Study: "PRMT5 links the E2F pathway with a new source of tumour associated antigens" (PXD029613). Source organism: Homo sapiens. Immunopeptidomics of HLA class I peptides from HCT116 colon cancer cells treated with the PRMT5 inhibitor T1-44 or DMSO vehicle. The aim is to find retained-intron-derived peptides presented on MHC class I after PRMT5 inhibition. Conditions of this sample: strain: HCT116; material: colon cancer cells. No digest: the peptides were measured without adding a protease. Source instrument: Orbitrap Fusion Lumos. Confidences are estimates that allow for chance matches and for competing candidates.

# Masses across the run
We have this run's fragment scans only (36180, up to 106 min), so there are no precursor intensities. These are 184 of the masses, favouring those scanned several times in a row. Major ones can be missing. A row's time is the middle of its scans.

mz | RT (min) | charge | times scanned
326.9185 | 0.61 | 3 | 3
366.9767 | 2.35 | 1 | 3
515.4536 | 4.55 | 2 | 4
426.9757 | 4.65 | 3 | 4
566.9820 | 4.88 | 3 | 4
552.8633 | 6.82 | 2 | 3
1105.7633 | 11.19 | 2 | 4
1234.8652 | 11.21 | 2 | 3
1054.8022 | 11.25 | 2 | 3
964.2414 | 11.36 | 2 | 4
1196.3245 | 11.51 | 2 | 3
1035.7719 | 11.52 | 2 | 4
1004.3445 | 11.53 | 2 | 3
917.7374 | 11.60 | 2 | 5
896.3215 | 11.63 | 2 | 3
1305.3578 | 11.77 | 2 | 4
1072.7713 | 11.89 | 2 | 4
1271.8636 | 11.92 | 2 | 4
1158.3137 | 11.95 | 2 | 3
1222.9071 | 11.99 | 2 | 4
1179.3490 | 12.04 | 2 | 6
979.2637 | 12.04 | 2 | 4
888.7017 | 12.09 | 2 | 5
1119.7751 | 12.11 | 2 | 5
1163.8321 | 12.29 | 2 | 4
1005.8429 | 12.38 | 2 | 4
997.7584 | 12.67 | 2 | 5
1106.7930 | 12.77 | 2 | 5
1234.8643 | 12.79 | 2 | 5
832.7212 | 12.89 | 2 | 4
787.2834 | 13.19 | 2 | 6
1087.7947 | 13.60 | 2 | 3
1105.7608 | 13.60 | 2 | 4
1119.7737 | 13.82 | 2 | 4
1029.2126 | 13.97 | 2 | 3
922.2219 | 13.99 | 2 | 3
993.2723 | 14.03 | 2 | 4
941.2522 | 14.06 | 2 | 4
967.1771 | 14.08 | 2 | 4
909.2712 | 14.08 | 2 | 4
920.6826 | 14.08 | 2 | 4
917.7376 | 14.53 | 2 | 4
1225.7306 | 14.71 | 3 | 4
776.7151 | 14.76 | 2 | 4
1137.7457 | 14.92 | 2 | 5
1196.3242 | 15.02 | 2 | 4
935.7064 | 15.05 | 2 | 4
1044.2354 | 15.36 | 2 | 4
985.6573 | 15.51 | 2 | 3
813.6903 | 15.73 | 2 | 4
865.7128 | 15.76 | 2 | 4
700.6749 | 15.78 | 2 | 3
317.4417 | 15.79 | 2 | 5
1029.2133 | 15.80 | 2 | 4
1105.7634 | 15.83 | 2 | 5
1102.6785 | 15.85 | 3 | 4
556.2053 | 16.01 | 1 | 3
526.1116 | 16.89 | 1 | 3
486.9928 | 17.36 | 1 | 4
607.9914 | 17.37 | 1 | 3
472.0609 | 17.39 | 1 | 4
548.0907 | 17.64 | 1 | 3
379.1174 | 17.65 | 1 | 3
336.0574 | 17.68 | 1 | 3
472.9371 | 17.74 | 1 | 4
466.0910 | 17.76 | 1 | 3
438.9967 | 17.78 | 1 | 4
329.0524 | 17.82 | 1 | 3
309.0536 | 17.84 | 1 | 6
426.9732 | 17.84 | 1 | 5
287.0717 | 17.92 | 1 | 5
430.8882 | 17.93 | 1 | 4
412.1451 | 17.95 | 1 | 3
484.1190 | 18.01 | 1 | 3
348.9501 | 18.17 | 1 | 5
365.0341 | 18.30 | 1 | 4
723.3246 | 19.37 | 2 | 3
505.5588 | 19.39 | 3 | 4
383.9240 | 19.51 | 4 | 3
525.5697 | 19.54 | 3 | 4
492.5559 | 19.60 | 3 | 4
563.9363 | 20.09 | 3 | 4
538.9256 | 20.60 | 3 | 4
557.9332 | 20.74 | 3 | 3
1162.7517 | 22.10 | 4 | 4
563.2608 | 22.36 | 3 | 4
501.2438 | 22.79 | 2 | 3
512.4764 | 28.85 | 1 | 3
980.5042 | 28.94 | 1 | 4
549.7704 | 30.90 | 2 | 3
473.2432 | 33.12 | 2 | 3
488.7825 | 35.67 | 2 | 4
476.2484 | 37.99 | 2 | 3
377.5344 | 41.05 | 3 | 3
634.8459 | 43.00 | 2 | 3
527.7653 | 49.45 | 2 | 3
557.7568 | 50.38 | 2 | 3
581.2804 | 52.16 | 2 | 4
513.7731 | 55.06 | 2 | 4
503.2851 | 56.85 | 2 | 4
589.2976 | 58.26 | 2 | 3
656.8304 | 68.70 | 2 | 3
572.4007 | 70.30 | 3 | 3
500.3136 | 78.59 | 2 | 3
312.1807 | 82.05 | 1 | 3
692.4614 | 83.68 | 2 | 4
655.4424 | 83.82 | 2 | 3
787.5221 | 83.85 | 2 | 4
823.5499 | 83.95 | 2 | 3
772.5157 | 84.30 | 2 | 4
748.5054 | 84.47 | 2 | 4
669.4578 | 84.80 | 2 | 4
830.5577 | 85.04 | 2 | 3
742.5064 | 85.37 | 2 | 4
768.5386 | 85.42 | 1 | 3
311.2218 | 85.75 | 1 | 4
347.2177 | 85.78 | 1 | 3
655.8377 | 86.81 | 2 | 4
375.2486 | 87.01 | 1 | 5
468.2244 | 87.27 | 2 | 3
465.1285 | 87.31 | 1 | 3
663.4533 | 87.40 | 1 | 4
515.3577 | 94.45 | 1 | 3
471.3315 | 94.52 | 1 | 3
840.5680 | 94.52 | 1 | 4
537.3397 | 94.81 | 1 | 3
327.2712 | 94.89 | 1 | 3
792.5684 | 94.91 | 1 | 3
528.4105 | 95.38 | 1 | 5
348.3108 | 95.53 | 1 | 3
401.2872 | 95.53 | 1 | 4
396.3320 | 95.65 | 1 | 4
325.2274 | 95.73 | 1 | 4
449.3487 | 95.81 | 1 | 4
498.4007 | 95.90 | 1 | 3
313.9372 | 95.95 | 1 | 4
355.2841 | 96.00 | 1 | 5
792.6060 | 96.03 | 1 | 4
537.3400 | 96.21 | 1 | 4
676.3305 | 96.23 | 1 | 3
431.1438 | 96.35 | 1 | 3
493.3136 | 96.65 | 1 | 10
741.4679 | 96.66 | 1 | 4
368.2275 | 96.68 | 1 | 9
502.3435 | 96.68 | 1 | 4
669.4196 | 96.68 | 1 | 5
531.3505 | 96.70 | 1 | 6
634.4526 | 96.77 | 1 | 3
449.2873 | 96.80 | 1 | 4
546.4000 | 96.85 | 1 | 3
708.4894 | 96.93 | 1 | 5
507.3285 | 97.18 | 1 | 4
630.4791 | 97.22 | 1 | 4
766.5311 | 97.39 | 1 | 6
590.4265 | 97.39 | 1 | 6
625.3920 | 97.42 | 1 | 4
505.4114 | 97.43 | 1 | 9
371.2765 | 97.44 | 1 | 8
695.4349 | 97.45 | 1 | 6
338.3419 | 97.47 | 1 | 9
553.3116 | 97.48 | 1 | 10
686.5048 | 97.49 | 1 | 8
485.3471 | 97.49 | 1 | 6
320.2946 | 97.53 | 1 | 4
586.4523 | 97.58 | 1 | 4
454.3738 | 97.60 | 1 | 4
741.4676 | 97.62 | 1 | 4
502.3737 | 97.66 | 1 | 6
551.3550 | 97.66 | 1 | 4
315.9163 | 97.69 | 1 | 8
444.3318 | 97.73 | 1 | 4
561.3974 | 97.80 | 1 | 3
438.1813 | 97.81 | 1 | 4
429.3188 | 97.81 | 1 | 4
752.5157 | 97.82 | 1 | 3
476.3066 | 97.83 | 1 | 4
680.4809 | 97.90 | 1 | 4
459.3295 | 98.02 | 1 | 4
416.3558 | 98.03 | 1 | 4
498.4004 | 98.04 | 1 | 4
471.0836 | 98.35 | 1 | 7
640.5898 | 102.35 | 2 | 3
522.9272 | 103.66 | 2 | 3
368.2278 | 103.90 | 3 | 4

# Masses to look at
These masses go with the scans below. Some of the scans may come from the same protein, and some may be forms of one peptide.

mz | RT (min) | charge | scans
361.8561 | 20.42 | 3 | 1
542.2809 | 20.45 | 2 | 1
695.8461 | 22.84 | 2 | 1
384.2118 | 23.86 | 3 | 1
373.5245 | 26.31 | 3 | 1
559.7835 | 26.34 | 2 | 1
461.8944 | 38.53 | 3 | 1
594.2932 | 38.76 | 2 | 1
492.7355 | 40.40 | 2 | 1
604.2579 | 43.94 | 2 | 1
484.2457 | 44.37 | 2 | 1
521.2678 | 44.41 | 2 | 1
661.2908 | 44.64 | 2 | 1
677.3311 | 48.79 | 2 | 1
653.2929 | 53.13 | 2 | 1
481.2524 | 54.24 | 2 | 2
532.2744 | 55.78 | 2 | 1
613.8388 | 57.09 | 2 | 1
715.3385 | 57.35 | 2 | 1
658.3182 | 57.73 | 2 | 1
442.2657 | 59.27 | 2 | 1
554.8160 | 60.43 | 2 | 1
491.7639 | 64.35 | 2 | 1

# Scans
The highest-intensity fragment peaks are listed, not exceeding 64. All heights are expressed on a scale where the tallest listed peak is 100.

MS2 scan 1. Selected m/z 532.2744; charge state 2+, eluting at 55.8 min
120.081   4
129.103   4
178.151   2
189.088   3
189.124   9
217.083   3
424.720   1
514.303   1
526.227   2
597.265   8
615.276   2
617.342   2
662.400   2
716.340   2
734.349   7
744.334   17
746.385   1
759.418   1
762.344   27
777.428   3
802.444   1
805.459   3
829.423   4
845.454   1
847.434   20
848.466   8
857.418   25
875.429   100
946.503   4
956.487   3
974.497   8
Ion assignments:
mz,ion
120.081,imm F
189.124,y2
526.227,b4-H2O
597.265,b5-H2O
615.276,b5
734.349,a6
744.334,b6-H2O
762.344,b6
805.459,y7
847.434,a7
857.418,b7-H2O
875.429,b7
946.503,a8
956.487,b8-H2O
974.497,b8
Best candidate: EEERAFLVA
Certainty: 0.99
From: E3 ubiquitin-protein ligase RNF31 (RNF31, Q96EP0)

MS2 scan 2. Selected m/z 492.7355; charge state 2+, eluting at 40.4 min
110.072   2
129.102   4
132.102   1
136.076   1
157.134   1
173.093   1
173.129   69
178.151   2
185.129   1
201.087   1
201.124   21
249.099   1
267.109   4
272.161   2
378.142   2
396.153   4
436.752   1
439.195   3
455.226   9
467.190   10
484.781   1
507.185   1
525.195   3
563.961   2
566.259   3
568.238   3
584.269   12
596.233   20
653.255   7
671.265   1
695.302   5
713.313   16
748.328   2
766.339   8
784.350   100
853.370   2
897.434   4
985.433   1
Ion assignments:
mz,ion
110.072,imm H
132.102,y1
157.134,LA-CO internal
173.093,AE-CO internal
173.129,a2
185.129,LA internal
201.087,AE internal
201.124,b2
249.099,EH-H2O internal
267.109,EH internal
272.161,b3
378.142,EEH-H2O internal
396.153,EEH internal
455.226,y4
467.190,AEEH internal
525.195,EEHE internal
566.259,y5-H2O
584.269,y5
695.302,y6-H2O
713.313,y6
766.339,y7-H2O
784.350,y7
853.370,b8
897.434,y8
Best candidate: SLAEEHEGL
Certainty: 0.99
From: Cleavage and polyadenylation specificity factor subunit 1 (CPSF1, Q10570)

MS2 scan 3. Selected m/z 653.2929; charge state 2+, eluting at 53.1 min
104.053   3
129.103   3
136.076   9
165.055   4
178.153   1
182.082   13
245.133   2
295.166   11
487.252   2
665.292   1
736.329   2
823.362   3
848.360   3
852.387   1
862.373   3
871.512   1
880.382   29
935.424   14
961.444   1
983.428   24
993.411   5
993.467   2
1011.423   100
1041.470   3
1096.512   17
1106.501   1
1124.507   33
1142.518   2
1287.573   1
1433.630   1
Ion assignments:
mz,ion
104.053,imm M
136.076,imm Y
182.082,y1
245.133,ML internal
295.166,y2
665.292,b5
736.329,b6
823.362,b7
852.387,a8
862.373,b8-H2O
880.382,b8
983.428,a9
993.411,b9-H2O
1011.423,b9
1041.470,y9
1096.512,a10
1106.501,b10-H2O
1124.507,b10
1142.518,y10
Best candidate: YTERDASGMLY
Certainty: 0.99
From: Serine/threonine-protein kinase DCLK1 (DCLK1, O15075)

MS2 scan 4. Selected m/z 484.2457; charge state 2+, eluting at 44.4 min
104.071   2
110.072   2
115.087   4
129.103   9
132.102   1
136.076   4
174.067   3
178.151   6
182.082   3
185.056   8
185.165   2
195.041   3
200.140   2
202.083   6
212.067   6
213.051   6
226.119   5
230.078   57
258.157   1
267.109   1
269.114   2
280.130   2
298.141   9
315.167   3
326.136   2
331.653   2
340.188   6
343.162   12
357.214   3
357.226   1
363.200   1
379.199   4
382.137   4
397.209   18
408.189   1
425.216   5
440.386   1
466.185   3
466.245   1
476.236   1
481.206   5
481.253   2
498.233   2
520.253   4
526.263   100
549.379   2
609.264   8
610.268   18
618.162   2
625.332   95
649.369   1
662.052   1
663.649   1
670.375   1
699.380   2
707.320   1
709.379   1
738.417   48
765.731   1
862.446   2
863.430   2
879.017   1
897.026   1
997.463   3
Ion assignments:
mz,ion
136.076,imm Y
182.082,y1
202.083,a2
212.067,b2-H2O
213.051,b2-NH3
230.078,b2
258.157,TR internal
269.114,y2
315.167,a3
326.136,b3-NH3
343.162,b3
357.226,VTR internal
408.189,y3-NH3
425.216,y3
526.263,y4
625.332,y5
699.380,b6
738.417,y6
Best candidate: DNLVTRSY
Certainty: 0.99
From: Prelamin-A/C (LMNA, P02545)

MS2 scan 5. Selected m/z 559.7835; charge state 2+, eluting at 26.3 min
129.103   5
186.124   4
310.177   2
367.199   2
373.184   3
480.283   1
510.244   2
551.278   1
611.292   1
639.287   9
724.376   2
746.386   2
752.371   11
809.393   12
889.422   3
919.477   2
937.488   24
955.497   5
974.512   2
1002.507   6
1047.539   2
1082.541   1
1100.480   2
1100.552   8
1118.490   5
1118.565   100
Ion assignments:
mz,ion
310.177,y2
367.199,y3
373.184,b3
480.283,y4
510.244,b4
611.292,a5
639.287,b5
724.376,a6
746.386,y6
752.371,b6
809.393,b7
919.477,b8-H2O
937.488,b8
1118.565,parent
Best candidate: RTDHELGKY
Certainty: 0.99
From: Rac GTPase-activating protein 1 (RACGAP1, Q9H0H5)

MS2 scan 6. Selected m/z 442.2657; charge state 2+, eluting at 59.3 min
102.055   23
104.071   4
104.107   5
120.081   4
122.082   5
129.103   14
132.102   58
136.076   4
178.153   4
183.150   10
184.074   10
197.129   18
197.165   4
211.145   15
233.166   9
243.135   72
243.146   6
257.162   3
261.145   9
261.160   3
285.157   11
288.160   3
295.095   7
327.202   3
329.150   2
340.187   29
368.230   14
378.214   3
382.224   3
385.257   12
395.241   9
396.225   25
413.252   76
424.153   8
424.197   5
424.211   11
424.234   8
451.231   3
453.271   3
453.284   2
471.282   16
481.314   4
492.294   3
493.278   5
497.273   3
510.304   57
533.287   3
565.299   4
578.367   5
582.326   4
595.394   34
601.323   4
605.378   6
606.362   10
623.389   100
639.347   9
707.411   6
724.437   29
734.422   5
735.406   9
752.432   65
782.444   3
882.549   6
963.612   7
Ion assignments:
mz,ion
102.055,imm E
132.102,y1
183.150,IP-CO internal
211.145,IP internal
243.135,y2-H2O
243.146,b2
261.145,y2
285.157,NGI internal
340.187,PLE internal
385.257,a4
395.241,b4-H2O
396.225,b4-NH3
413.252,b4
453.271,y4-H2O
471.282,y4
492.294,b5-H2O
493.278,b5-NH3
510.304,b5
595.394,a6
605.378,b6-H2O
606.362,b6-NH3
623.389,b6
724.437,a7
734.422,b7-H2O
735.406,b7-NH3
752.432,b7
Best candidate: KNGIPLEL
Certainty: 0.98
From: Glutathione S-transferase theta-2B (GSTT2B, P0CG30) (or a close relative)

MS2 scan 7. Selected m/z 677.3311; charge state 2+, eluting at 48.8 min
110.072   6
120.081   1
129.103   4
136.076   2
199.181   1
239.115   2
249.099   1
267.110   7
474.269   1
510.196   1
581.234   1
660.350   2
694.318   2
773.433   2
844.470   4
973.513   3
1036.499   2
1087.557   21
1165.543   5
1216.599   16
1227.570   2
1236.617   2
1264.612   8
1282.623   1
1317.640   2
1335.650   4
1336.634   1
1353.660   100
Ion assignments:
mz,ion
110.072,imm H
239.115,a2
249.099,b2-H2O
267.110,b2
474.269,y4
510.196,b4
581.234,b5
660.350,y5
694.318,b6
773.433,y6
844.470,y7
973.513,y8
1036.499,b8
1087.557,y9
1165.543,b9
1216.599,y10
1236.617,a10
1264.612,b10
1353.660,parent
Best candidate: HENEALWREVA
Certainty: 0.99
From: Heat shock factor protein 1 (HSF1, Q00613)

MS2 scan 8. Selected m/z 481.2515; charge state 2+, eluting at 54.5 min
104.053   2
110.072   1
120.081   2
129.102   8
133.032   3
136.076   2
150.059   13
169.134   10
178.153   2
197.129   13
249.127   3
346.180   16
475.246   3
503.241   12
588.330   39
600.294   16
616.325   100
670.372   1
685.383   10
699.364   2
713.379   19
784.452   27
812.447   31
Ion assignments:
mz,ion
104.053,imm M
150.059,y1
169.134,PV-CO internal
197.129,PV internal
249.127,y2
346.180,y3
475.246,a5
503.241,b5
588.330,a6
616.325,b6
685.383,a7
713.379,b7
784.452,a8
812.447,b8
Best candidate: SRMGAIPVM
Certainty: 0.98
From: Coxsackievirus and adenovirus receptor (CXADR, P78310)

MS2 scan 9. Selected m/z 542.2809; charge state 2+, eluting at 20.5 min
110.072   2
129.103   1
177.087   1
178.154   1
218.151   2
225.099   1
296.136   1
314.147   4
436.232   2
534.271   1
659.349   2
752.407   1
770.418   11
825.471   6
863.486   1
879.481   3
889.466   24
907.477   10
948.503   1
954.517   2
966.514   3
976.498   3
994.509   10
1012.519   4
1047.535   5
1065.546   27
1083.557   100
Ion assignments:
mz,ion
110.072,imm H
177.087,y2
296.136,y3-H2O
314.147,y3
752.407,b6-H2O
770.418,b6
825.471,y7
879.481,a7
889.466,b7-H2O
907.477,b7
954.517,y8
966.514,a8
976.498,b8-H2O
994.509,b8
1083.557,parent
Best candidate: EELRNKHSA
Certainty: 0.99
From: NADH-cytochrome b5 reductase 3 (CYB5R3, P00387)

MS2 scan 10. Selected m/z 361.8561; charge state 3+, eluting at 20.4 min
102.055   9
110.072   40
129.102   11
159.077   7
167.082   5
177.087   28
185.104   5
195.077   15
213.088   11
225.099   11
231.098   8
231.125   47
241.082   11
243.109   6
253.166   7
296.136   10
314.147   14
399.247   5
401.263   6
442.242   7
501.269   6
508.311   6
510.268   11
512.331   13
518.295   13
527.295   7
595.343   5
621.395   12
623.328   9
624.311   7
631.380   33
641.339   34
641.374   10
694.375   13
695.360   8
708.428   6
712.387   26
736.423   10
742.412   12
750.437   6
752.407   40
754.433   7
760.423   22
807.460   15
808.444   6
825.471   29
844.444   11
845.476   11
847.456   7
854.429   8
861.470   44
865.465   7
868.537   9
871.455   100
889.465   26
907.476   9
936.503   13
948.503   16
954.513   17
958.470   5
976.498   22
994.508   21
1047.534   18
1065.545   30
Same neutral mass as scan 9, at another charge and at about the same time. Shared peaks include that scan's b7, b8, y2, y3, y7 and y8.
Ion assignments:
mz,ion
102.055,a1
110.072,imm H
159.077,y2-H2O
177.087,y2
231.098,a2
241.082,b2-H2O
296.136,y3-H2O
314.147,y3
399.247,RNK internal
442.242,y4
510.268,b4-H2O
512.331,LRNK internal
624.311,b5-H2O
694.375,y6-H2O
695.360,y6-NH3
712.387,y6
752.407,b6-H2O
807.460,y7-H2O
808.444,y7-NH3
825.471,y7
889.465,b7-H2O
907.476,b7
936.503,y8-H2O
954.513,y8
976.498,b8-H2O
994.508,b8
Best candidate: EELRNKHSA
Certainty: 0.99
From: NADH-cytochrome b5 reductase 3 (CYB5R3, P00387)

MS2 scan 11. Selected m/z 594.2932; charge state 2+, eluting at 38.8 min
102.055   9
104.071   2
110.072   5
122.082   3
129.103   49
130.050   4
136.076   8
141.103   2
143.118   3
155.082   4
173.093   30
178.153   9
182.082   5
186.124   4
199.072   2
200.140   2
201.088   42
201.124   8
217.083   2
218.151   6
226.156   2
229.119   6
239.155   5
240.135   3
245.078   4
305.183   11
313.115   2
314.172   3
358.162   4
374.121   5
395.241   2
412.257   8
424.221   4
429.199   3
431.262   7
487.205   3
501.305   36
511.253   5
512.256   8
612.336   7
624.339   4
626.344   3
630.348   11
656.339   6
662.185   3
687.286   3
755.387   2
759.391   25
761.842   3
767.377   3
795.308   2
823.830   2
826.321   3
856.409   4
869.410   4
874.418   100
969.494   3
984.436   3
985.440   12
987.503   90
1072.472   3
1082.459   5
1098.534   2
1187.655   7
Ion assignments:
mz,ion
102.055,imm E
173.093,a2
200.140,y2-H2O
201.088,b2
201.124,y2-NH3
217.083,DE-CO internal
218.151,y2
229.119,ID internal
245.078,DE internal
305.183,y3
314.172,b3
358.162,EID internal
374.121,DEE internal
412.257,PVSK internal
429.199,b4
487.205,EIDE internal
501.305,y5
612.336,y6-H2O
630.348,y6
687.286,b6
759.391,y7
856.409,y8-H2O
874.418,y8
969.494,y9-H2O
987.503,y9
1098.534,b10
Best candidate: AEIDEEPVSKA
Certainty: 0.99
From: Nascent polypeptide-associated complex subunit alpha (NACA, Q13765) (or a close relative)

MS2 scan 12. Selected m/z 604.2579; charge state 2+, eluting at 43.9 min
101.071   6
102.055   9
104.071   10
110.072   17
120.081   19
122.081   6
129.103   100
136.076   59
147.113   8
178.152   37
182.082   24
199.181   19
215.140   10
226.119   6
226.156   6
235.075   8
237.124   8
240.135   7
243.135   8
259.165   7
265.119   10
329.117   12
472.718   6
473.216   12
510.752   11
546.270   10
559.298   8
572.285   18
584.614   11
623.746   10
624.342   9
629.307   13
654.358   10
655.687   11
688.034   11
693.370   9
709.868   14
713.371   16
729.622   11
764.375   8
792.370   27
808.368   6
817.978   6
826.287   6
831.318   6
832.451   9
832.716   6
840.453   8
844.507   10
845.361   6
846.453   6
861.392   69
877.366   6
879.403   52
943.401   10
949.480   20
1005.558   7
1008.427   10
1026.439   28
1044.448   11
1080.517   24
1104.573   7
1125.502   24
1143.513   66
Ion assignments:
mz,ion
110.072,imm H
136.076,imm Y
182.082,y1
237.124,a2
265.119,b2
329.117,y2
473.216,b4
572.285,b5
629.307,b6
764.375,a7
792.370,b7
808.368,y7-CH4SO
861.392,b8-H2O
879.403,b8
943.401,y8
1008.427,b9-H2O
1026.439,b9
1044.448,y9
Best candidate: YTAHVGYSM[Oxidation]Y
Certainty: 0.99
From: Homeobox protein MSX-1 (MSX1, P28360)

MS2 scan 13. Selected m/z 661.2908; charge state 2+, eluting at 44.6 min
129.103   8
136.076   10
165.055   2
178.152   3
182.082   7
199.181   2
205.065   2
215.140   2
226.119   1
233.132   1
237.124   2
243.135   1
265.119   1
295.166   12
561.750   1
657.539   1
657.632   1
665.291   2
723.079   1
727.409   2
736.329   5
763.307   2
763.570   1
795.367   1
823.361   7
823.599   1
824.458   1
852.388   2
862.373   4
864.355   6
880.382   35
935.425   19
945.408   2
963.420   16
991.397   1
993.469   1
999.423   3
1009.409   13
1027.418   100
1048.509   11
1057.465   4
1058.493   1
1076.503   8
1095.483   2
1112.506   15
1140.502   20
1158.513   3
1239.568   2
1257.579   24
Compared with scan 3, this peptide measures about 16.00 Da heavier. Recurring here: that scan's b5, b6, b7, b8, y1 and y2. Shifted by that mass: that scan's b9 to 1027.418, b10 to 1140.502, y9 to 1057.465, y10 to 1158.513.
Ion assignments:
mz,ion
136.076,imm Y
182.082,y1
205.065,GM[Oxidation] internal
237.124,a2
265.119,b2
295.166,y2
561.750,b10-H2O 2+
665.291,b5
736.329,b6
795.367,a7
823.361,b7
852.388,a8
862.373,b8-H2O
880.382,b8
963.420,b9-CH4SO
993.469,y9-CH4SO
999.423,a9
1009.409,b9-H2O
1027.418,b9
1057.465,y9
1076.503,b10-CH4SO
1112.506,a10
1140.502,b10
1158.513,y10
Best candidate: YTERDASGM[Oxidation]LY
Certainty: 0.99
From: Serine/threonine-protein kinase DCLK1 (DCLK1, O15075)

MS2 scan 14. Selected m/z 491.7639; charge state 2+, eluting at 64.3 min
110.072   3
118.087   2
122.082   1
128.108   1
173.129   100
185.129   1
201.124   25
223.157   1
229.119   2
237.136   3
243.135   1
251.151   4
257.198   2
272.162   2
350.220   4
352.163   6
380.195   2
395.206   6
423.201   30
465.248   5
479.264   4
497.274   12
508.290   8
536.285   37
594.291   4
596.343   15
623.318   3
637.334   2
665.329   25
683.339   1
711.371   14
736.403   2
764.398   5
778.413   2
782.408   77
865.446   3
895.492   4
Ion assignments:
mz,ion
110.072,imm H
118.087,y1
173.129,a2
185.129,LA internal
201.124,b2
223.157,HI-CO internal
229.119,y2-H2O
237.136,VH internal
243.135,IE internal
251.151,HI internal
272.162,b3
350.220,VHI internal
352.163,DVH internal
380.195,HIE internal
423.201,ADVH internal
465.248,DVHI internal
479.264,y4-H2O
497.274,y4
596.343,y5
623.318,b6
711.371,y6
736.403,b7
764.398,y7-H2O
782.408,y7
865.446,b8
895.492,y8
Best candidate: SLADVHIEV
Certainty: 0.99
From: TATA-binding protein-associated factor 172 (BTAF1, O14981)

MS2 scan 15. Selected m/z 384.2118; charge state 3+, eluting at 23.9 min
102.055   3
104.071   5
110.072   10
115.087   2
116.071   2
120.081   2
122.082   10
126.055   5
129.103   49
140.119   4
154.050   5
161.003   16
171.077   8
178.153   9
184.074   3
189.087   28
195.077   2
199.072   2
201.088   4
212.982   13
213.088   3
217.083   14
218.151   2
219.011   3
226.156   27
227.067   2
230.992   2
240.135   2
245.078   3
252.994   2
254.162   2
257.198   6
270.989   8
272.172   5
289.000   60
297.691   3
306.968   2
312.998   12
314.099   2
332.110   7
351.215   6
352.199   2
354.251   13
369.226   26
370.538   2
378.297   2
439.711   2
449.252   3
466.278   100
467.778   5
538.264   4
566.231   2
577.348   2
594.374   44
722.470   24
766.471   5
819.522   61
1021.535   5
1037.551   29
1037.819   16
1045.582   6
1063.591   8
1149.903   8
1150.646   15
Ion assignments:
mz,ion
102.055,imm E
116.071,y1
189.087,a2
199.072,b2-H2O
213.088,DP internal
217.083,b2
226.156,PK internal
227.067,ED-H2O internal
245.078,ED internal
254.162,y2-H2O
257.198,KK internal
272.172,y2
297.691,y5 2+
314.099,b3-H2O
332.110,b3
351.215,y3-H2O
352.199,y3-NH3
354.251,PKK internal
369.226,y3
449.252,y4-NH3
466.278,y4
467.778,y8 2+
577.348,y5-NH3
594.374,y5
722.470,y6
819.522,y7
1045.582,y9-H2O
1063.591,y9
Best candidate: SEDPKKPPRP
Certainty: 0.99
From: Testis-expressed protein 2 (TEX2, Q8IWB9)

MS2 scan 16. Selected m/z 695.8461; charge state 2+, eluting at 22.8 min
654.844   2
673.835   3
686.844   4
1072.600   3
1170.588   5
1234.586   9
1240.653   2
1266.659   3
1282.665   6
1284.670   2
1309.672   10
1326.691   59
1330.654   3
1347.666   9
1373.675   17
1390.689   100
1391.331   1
Ion assignments:
mz,ion
686.844,parent-H2O 2+
1072.600,y9
1390.689,parent
Best candidate: [Acetyl]-M[Oxidation]ETPSQRRATR
Certainty: 0.60
From: Prelamin-A/C (LMNA, P02545), if the peptide is right

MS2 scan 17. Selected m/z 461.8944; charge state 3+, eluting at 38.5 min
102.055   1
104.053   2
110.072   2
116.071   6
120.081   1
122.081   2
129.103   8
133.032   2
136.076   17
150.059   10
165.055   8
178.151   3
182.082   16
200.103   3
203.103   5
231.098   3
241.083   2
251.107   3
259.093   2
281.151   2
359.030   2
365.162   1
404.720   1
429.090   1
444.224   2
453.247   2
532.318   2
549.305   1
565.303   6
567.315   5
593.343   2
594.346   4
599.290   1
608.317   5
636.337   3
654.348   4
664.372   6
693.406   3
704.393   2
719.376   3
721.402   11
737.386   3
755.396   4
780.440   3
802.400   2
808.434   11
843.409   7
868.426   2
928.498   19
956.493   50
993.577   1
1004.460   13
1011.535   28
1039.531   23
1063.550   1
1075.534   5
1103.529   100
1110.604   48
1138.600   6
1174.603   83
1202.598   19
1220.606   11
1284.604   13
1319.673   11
Ion assignments:
mz,ion
104.053,imm M
136.076,imm Y
182.082,y1
281.151,y2
599.290,y9 2+
843.409,b7
928.498,a8
956.493,b8
1039.531,b9-CH4SO
1075.534,a9
1103.529,b9
1138.600,b10-CH4SO
1174.603,a10
1202.598,b10
1220.606,y10-CH4SO
1284.604,y10
Best candidate: VSDRDRNLM[Oxidation]VY
Certainty: 0.99
From: Cleavage and polyadenylation specificity factor subunit 1 (CPSF1, Q10570)

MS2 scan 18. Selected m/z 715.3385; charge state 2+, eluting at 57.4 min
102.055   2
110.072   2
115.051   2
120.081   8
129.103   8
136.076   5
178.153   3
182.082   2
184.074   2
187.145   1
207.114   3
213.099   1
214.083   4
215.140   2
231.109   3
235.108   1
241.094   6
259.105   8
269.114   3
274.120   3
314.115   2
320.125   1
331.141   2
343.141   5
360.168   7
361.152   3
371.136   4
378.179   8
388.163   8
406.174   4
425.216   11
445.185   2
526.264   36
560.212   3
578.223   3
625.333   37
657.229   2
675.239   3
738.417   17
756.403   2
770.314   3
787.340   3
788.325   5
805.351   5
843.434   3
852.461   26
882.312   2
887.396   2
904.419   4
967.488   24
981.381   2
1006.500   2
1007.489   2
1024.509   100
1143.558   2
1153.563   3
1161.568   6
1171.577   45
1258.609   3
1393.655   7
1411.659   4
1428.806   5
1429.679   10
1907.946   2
Compared with scan 4, the neutral mass is about 462.19 Da heavier. Shared peaks include that scan's y1, y2, y3, y4, y5 and y6. Shifted by that mass: that scan's b3 to 805.351 (b9 here), b6 to 1161.568 (b12 here).
Ion assignments:
mz,ion
115.051,b2
120.081,imm F
136.076,imm Y
182.082,y1
207.114,SF-CO internal
231.109,a4
235.108,SF internal
241.094,b4-H2O
259.105,b4
269.114,y2
320.125,FGD internal
378.179,a5
388.163,b5-H2O
406.174,b5
425.216,y3
445.185,b6-H2O
526.264,y4
560.212,b7-H2O
578.223,b7
625.333,y5
675.239,b8-NH3
738.417,y6
787.340,b9-H2O
788.325,b9-NH3
805.351,b9
852.461,y7
887.396,b10-NH3
904.419,b10
967.488,y8
1006.500,y9-H2O
1007.489,y9-NH3
1024.509,y9
1143.558,b12-H2O
1153.563,y10-H2O
1161.568,b12
1171.577,y10
1258.609,y11
1429.679,parent
Best candidate: GGGSFGDNLVTRSY
Certainty: 0.99
From: Prelamin-A/C (LMNA, P02545)

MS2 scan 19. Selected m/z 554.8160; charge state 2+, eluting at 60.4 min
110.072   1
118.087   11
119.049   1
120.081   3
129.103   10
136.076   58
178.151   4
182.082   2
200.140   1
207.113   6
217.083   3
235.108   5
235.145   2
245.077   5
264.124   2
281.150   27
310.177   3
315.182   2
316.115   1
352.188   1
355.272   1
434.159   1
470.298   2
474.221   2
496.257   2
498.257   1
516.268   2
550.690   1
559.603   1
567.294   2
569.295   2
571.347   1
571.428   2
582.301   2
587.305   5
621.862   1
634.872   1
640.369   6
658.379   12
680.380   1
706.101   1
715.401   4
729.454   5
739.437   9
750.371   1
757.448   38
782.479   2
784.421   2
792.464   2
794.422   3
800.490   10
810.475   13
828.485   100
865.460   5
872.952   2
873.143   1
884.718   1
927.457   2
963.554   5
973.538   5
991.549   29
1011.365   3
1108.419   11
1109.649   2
Ion assignments:
mz,ion
118.087,y1
136.076,imm Y
207.113,AY-CO internal
217.083,DT internal
235.108,AY internal
281.150,y2
352.188,y3
355.272,b3
470.298,b4
571.347,b5
640.369,b6-H2O
658.379,b6
729.454,a7
739.437,b7-H2O
757.448,b7
800.490,a8
810.475,b8-H2O
828.485,b8
963.554,a9
973.538,b9-H2O
991.549,b9
Best candidate: KILDTSVAYV
Certainty: 0.99
From: Kinesin-like protein KIF1B (KIF1B, O60333)
Apparently also in the isolation window: DEANIAWKY (2+, m/z 555.27): y1 182.082, b2 245.077, y2 310.177, b3 316.115, y3 496.257, y4 567.294, y5 680.380, y6 794.422, y7 865.460

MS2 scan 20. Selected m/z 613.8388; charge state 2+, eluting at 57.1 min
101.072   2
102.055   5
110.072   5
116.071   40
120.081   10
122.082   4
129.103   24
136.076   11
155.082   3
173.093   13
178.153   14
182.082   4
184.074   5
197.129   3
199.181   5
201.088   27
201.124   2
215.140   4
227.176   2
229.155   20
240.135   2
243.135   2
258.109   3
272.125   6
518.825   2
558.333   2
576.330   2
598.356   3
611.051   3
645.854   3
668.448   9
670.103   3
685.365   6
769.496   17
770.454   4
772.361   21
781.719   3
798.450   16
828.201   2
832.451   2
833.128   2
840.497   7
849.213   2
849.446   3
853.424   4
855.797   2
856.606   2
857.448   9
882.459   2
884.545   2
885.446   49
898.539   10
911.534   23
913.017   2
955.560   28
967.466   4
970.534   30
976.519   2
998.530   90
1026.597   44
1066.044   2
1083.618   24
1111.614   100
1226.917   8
Ion assignments:
mz,ion
102.055,imm E
116.071,y1
173.093,a2
199.181,II-CO internal
201.088,b2
227.176,II internal
229.155,y2
258.109,EAG internal
272.125,b3
668.448,y6
769.496,y7
772.361,b8
857.448,a9
885.446,b9
898.539,y8
955.560,y9
970.534,a10
998.530,b10
1026.597,y10
1083.618,a11
1111.614,b11
Best candidate: AEAGETGRIILP
Certainty: 0.99
From: Probable JmjC domain-containing histone demethylation protein 2C (JMJD1C, Q15652)

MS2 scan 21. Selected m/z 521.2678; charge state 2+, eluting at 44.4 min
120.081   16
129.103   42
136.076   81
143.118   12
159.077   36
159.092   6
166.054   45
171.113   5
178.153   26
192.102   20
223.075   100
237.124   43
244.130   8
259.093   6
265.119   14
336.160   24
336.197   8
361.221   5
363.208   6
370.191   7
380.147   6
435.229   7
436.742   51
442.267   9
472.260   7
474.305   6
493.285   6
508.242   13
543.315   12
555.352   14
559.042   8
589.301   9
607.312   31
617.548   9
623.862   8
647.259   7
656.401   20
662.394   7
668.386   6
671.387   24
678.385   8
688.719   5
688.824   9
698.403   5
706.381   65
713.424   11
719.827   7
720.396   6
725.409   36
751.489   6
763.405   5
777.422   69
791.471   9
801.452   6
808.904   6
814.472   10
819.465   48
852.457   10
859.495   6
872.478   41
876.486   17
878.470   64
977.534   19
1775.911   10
Ion assignments:
mz,ion
136.076,imm Y
159.077,y2-CH4SO
166.054,y1
223.075,y2
237.124,a2
244.130,DK internal
265.119,b2
336.160,y3
380.147,b3
435.229,y4
442.267,DKVV internal
508.242,b4
589.301,b5-H2O
607.312,b5
662.394,y6
678.385,a6
706.381,b6
713.424,y7-CH4SO
777.422,y7
791.471,a7
801.452,b7-H2O
814.472,y8-CH4SO
819.465,b7
876.486,b8
878.470,y8
Best candidate: YTDKVVIGM[Oxidation]
Certainty: 0.99
From: Alpha-enolase (ENO1, P06733)
Apparently also in the isolation window: GIFGGHIRSV (2+, m/z 521.79): b2 171.113, y3 361.221, y4 474.305, y6 668.386, y7 725.409, y8 872.478

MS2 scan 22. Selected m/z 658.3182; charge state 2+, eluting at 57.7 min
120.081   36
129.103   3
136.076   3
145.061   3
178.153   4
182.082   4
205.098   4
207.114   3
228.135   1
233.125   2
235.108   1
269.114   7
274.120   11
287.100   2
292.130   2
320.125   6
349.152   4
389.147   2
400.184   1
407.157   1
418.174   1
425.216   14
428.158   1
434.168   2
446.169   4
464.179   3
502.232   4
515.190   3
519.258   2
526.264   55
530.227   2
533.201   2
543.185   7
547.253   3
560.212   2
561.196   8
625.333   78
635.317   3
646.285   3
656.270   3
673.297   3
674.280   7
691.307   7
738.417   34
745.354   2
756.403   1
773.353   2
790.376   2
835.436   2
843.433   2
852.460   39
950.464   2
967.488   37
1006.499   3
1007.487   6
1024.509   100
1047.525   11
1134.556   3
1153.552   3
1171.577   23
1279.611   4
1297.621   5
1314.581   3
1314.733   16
Relative to scan 18, this peptide measures about 114.04 Da lighter. The peaks in common include that scan's y3, y4, y5, y6, y7, y8, y9 and y10. Moved by the same mass: that scan's b4 to 145.061 (b2 here), b5 to 292.130 (b3 here), b7 to 464.179 (b5 here), b9 to 691.307 (b7 here), b10 to 790.376 (b8 here).
Ion assignments:
mz,ion
120.081,imm F
136.076,imm Y
145.061,b2
182.082,y1
205.098,FG internal
207.114,SF-CO internal
228.135,NL internal
235.108,SF internal
269.114,y2
274.120,b3-H2O
287.100,GDN internal
292.130,b3
320.125,FGD internal
349.152,b4
400.184,GDNL internal
407.157,SFGD internal
425.216,y3
434.168,FGDN internal
446.169,b5-H2O
464.179,b5
526.264,y4
560.212,b6-H2O
561.196,b6-NH3
625.333,y5
673.297,b7-H2O
674.280,b7-NH3
691.307,b7
738.417,y6
773.353,b8-NH3
790.376,b8
835.436,y7-NH3
852.460,y7
950.464,y8-NH3
967.488,y8
1006.499,y9-H2O
1007.487,y9-NH3
1024.509,y9
1047.525,b10
1134.556,b11
1171.577,y10
Best candidate: GSFGDNLVTRSY
Certainty: 0.99
From: Prelamin-A/C (LMNA, P02545)

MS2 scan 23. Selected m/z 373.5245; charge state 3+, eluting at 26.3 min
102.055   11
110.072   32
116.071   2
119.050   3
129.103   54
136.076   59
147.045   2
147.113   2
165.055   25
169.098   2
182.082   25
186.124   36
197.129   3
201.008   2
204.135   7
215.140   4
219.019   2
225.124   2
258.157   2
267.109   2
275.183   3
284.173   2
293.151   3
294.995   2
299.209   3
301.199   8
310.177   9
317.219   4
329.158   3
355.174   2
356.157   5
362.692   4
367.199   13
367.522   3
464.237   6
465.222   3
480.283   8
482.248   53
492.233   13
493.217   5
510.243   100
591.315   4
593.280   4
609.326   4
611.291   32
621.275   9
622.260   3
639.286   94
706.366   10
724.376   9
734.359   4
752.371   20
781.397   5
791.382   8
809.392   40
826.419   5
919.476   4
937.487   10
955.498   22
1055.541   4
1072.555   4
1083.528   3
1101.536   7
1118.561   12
The same neutral mass as scan 5, in a different charge state and at about the same time. Recurring here: that scan's b4, b5, b6, b7, b8, y2, y3 and y4.
Ion assignments:
mz,ion
102.055,imm E
110.072,imm H
136.076,imm Y
182.082,y1
186.124,GK internal
258.157,b2
267.109,HE internal
293.151,y2-NH3
299.209,LGK internal
310.177,y2
355.174,b3-H2O
356.157,b3-NH3
367.199,y3
367.522,parent-H2O 3+
480.283,y4
482.248,a4
492.233,b4-H2O
493.217,b4-NH3
510.243,b4
591.315,y5-H2O
609.326,y5
611.291,a5
621.275,b5-H2O
622.260,b5-NH3
639.286,b5
724.376,a6
734.359,b6-H2O
752.371,b6
781.397,a7
791.382,b7-H2O
809.392,b7
919.476,b8-H2O
937.487,b8
1118.561,parent
Best candidate: RTDHELGKY
Certainty: 0.99
From: Rac GTPase-activating protein 1 (RACGAP1, Q9H0H5)

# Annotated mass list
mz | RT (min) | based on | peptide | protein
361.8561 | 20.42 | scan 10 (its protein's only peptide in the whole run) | EELRNKHSA | CYB5R3 (rests on one peptide)
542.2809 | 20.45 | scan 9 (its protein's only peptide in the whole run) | EELRNKHSA | CYB5R3 (rests on one peptide)
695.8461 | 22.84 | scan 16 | [Acetyl]-M[Oxidation]ETPSQRRATR (uncertain) | LMNA, if the peptide is right
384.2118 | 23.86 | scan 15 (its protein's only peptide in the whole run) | SEDPKKPPRP | TEX2 (rests on one peptide)
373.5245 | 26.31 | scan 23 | RTDHELGKY | RACGAP1
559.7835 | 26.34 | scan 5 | RTDHELGKY | RACGAP1
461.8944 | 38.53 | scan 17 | VSDRDRNLM[Oxidation]VY | CPSF1
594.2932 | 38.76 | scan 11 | AEIDEEPVSKA | NACA (or a close relative)
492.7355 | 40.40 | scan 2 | SLAEEHEGL | CPSF1
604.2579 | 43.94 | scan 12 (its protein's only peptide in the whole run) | YTAHVGYSM[Oxidation]Y | MSX1 (rests on one peptide)
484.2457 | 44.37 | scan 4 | DNLVTRSY | LMNA
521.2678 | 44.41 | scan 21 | YTDKVVIGM[Oxidation] | ENO1
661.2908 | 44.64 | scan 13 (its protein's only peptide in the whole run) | YTERDASGM[Oxidation]LY | DCLK1 (rests on one peptide)
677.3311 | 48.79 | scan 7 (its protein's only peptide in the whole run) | HENEALWREVA | HSF1 (rests on one peptide)
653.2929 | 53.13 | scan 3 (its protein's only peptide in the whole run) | YTERDASGMLY | DCLK1 (rests on one peptide)
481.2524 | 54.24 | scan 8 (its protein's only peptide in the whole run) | SRMGAIPVM | CXADR (rests on one peptide)
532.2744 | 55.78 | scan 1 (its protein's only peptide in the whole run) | EEERAFLVA | RNF31 (rests on one peptide)
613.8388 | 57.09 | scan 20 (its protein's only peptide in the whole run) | AEAGETGRIILP | JMJD1C (rests on one peptide)
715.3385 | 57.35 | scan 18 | GGGSFGDNLVTRSY | LMNA
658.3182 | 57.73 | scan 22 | GSFGDNLVTRSY | LMNA
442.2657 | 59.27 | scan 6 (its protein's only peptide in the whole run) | KNGIPLEL | GSTT2B (or a close relative) (rests on one peptide)
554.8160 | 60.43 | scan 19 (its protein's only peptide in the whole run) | KILDTSVAYV | KIF1B (rests on one peptide)
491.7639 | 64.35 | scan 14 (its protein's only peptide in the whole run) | SLADVHIEV | BTAF1 (rests on one peptide)

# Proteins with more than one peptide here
- Scans 2 and 17: 2 peptides of Cleavage and polyadenylation specificity factor subunit 1 (CPSF1, Q10570). These scans cover residues 168-176 and 1271-1281 of its 1443 residues.
- Scans 4, 18 and 22: 3 peptides of Prelamin-A/C (LMNA, P02545). These scans cover residues 633-646 of its 664 residues. Scan 16 may belong here too.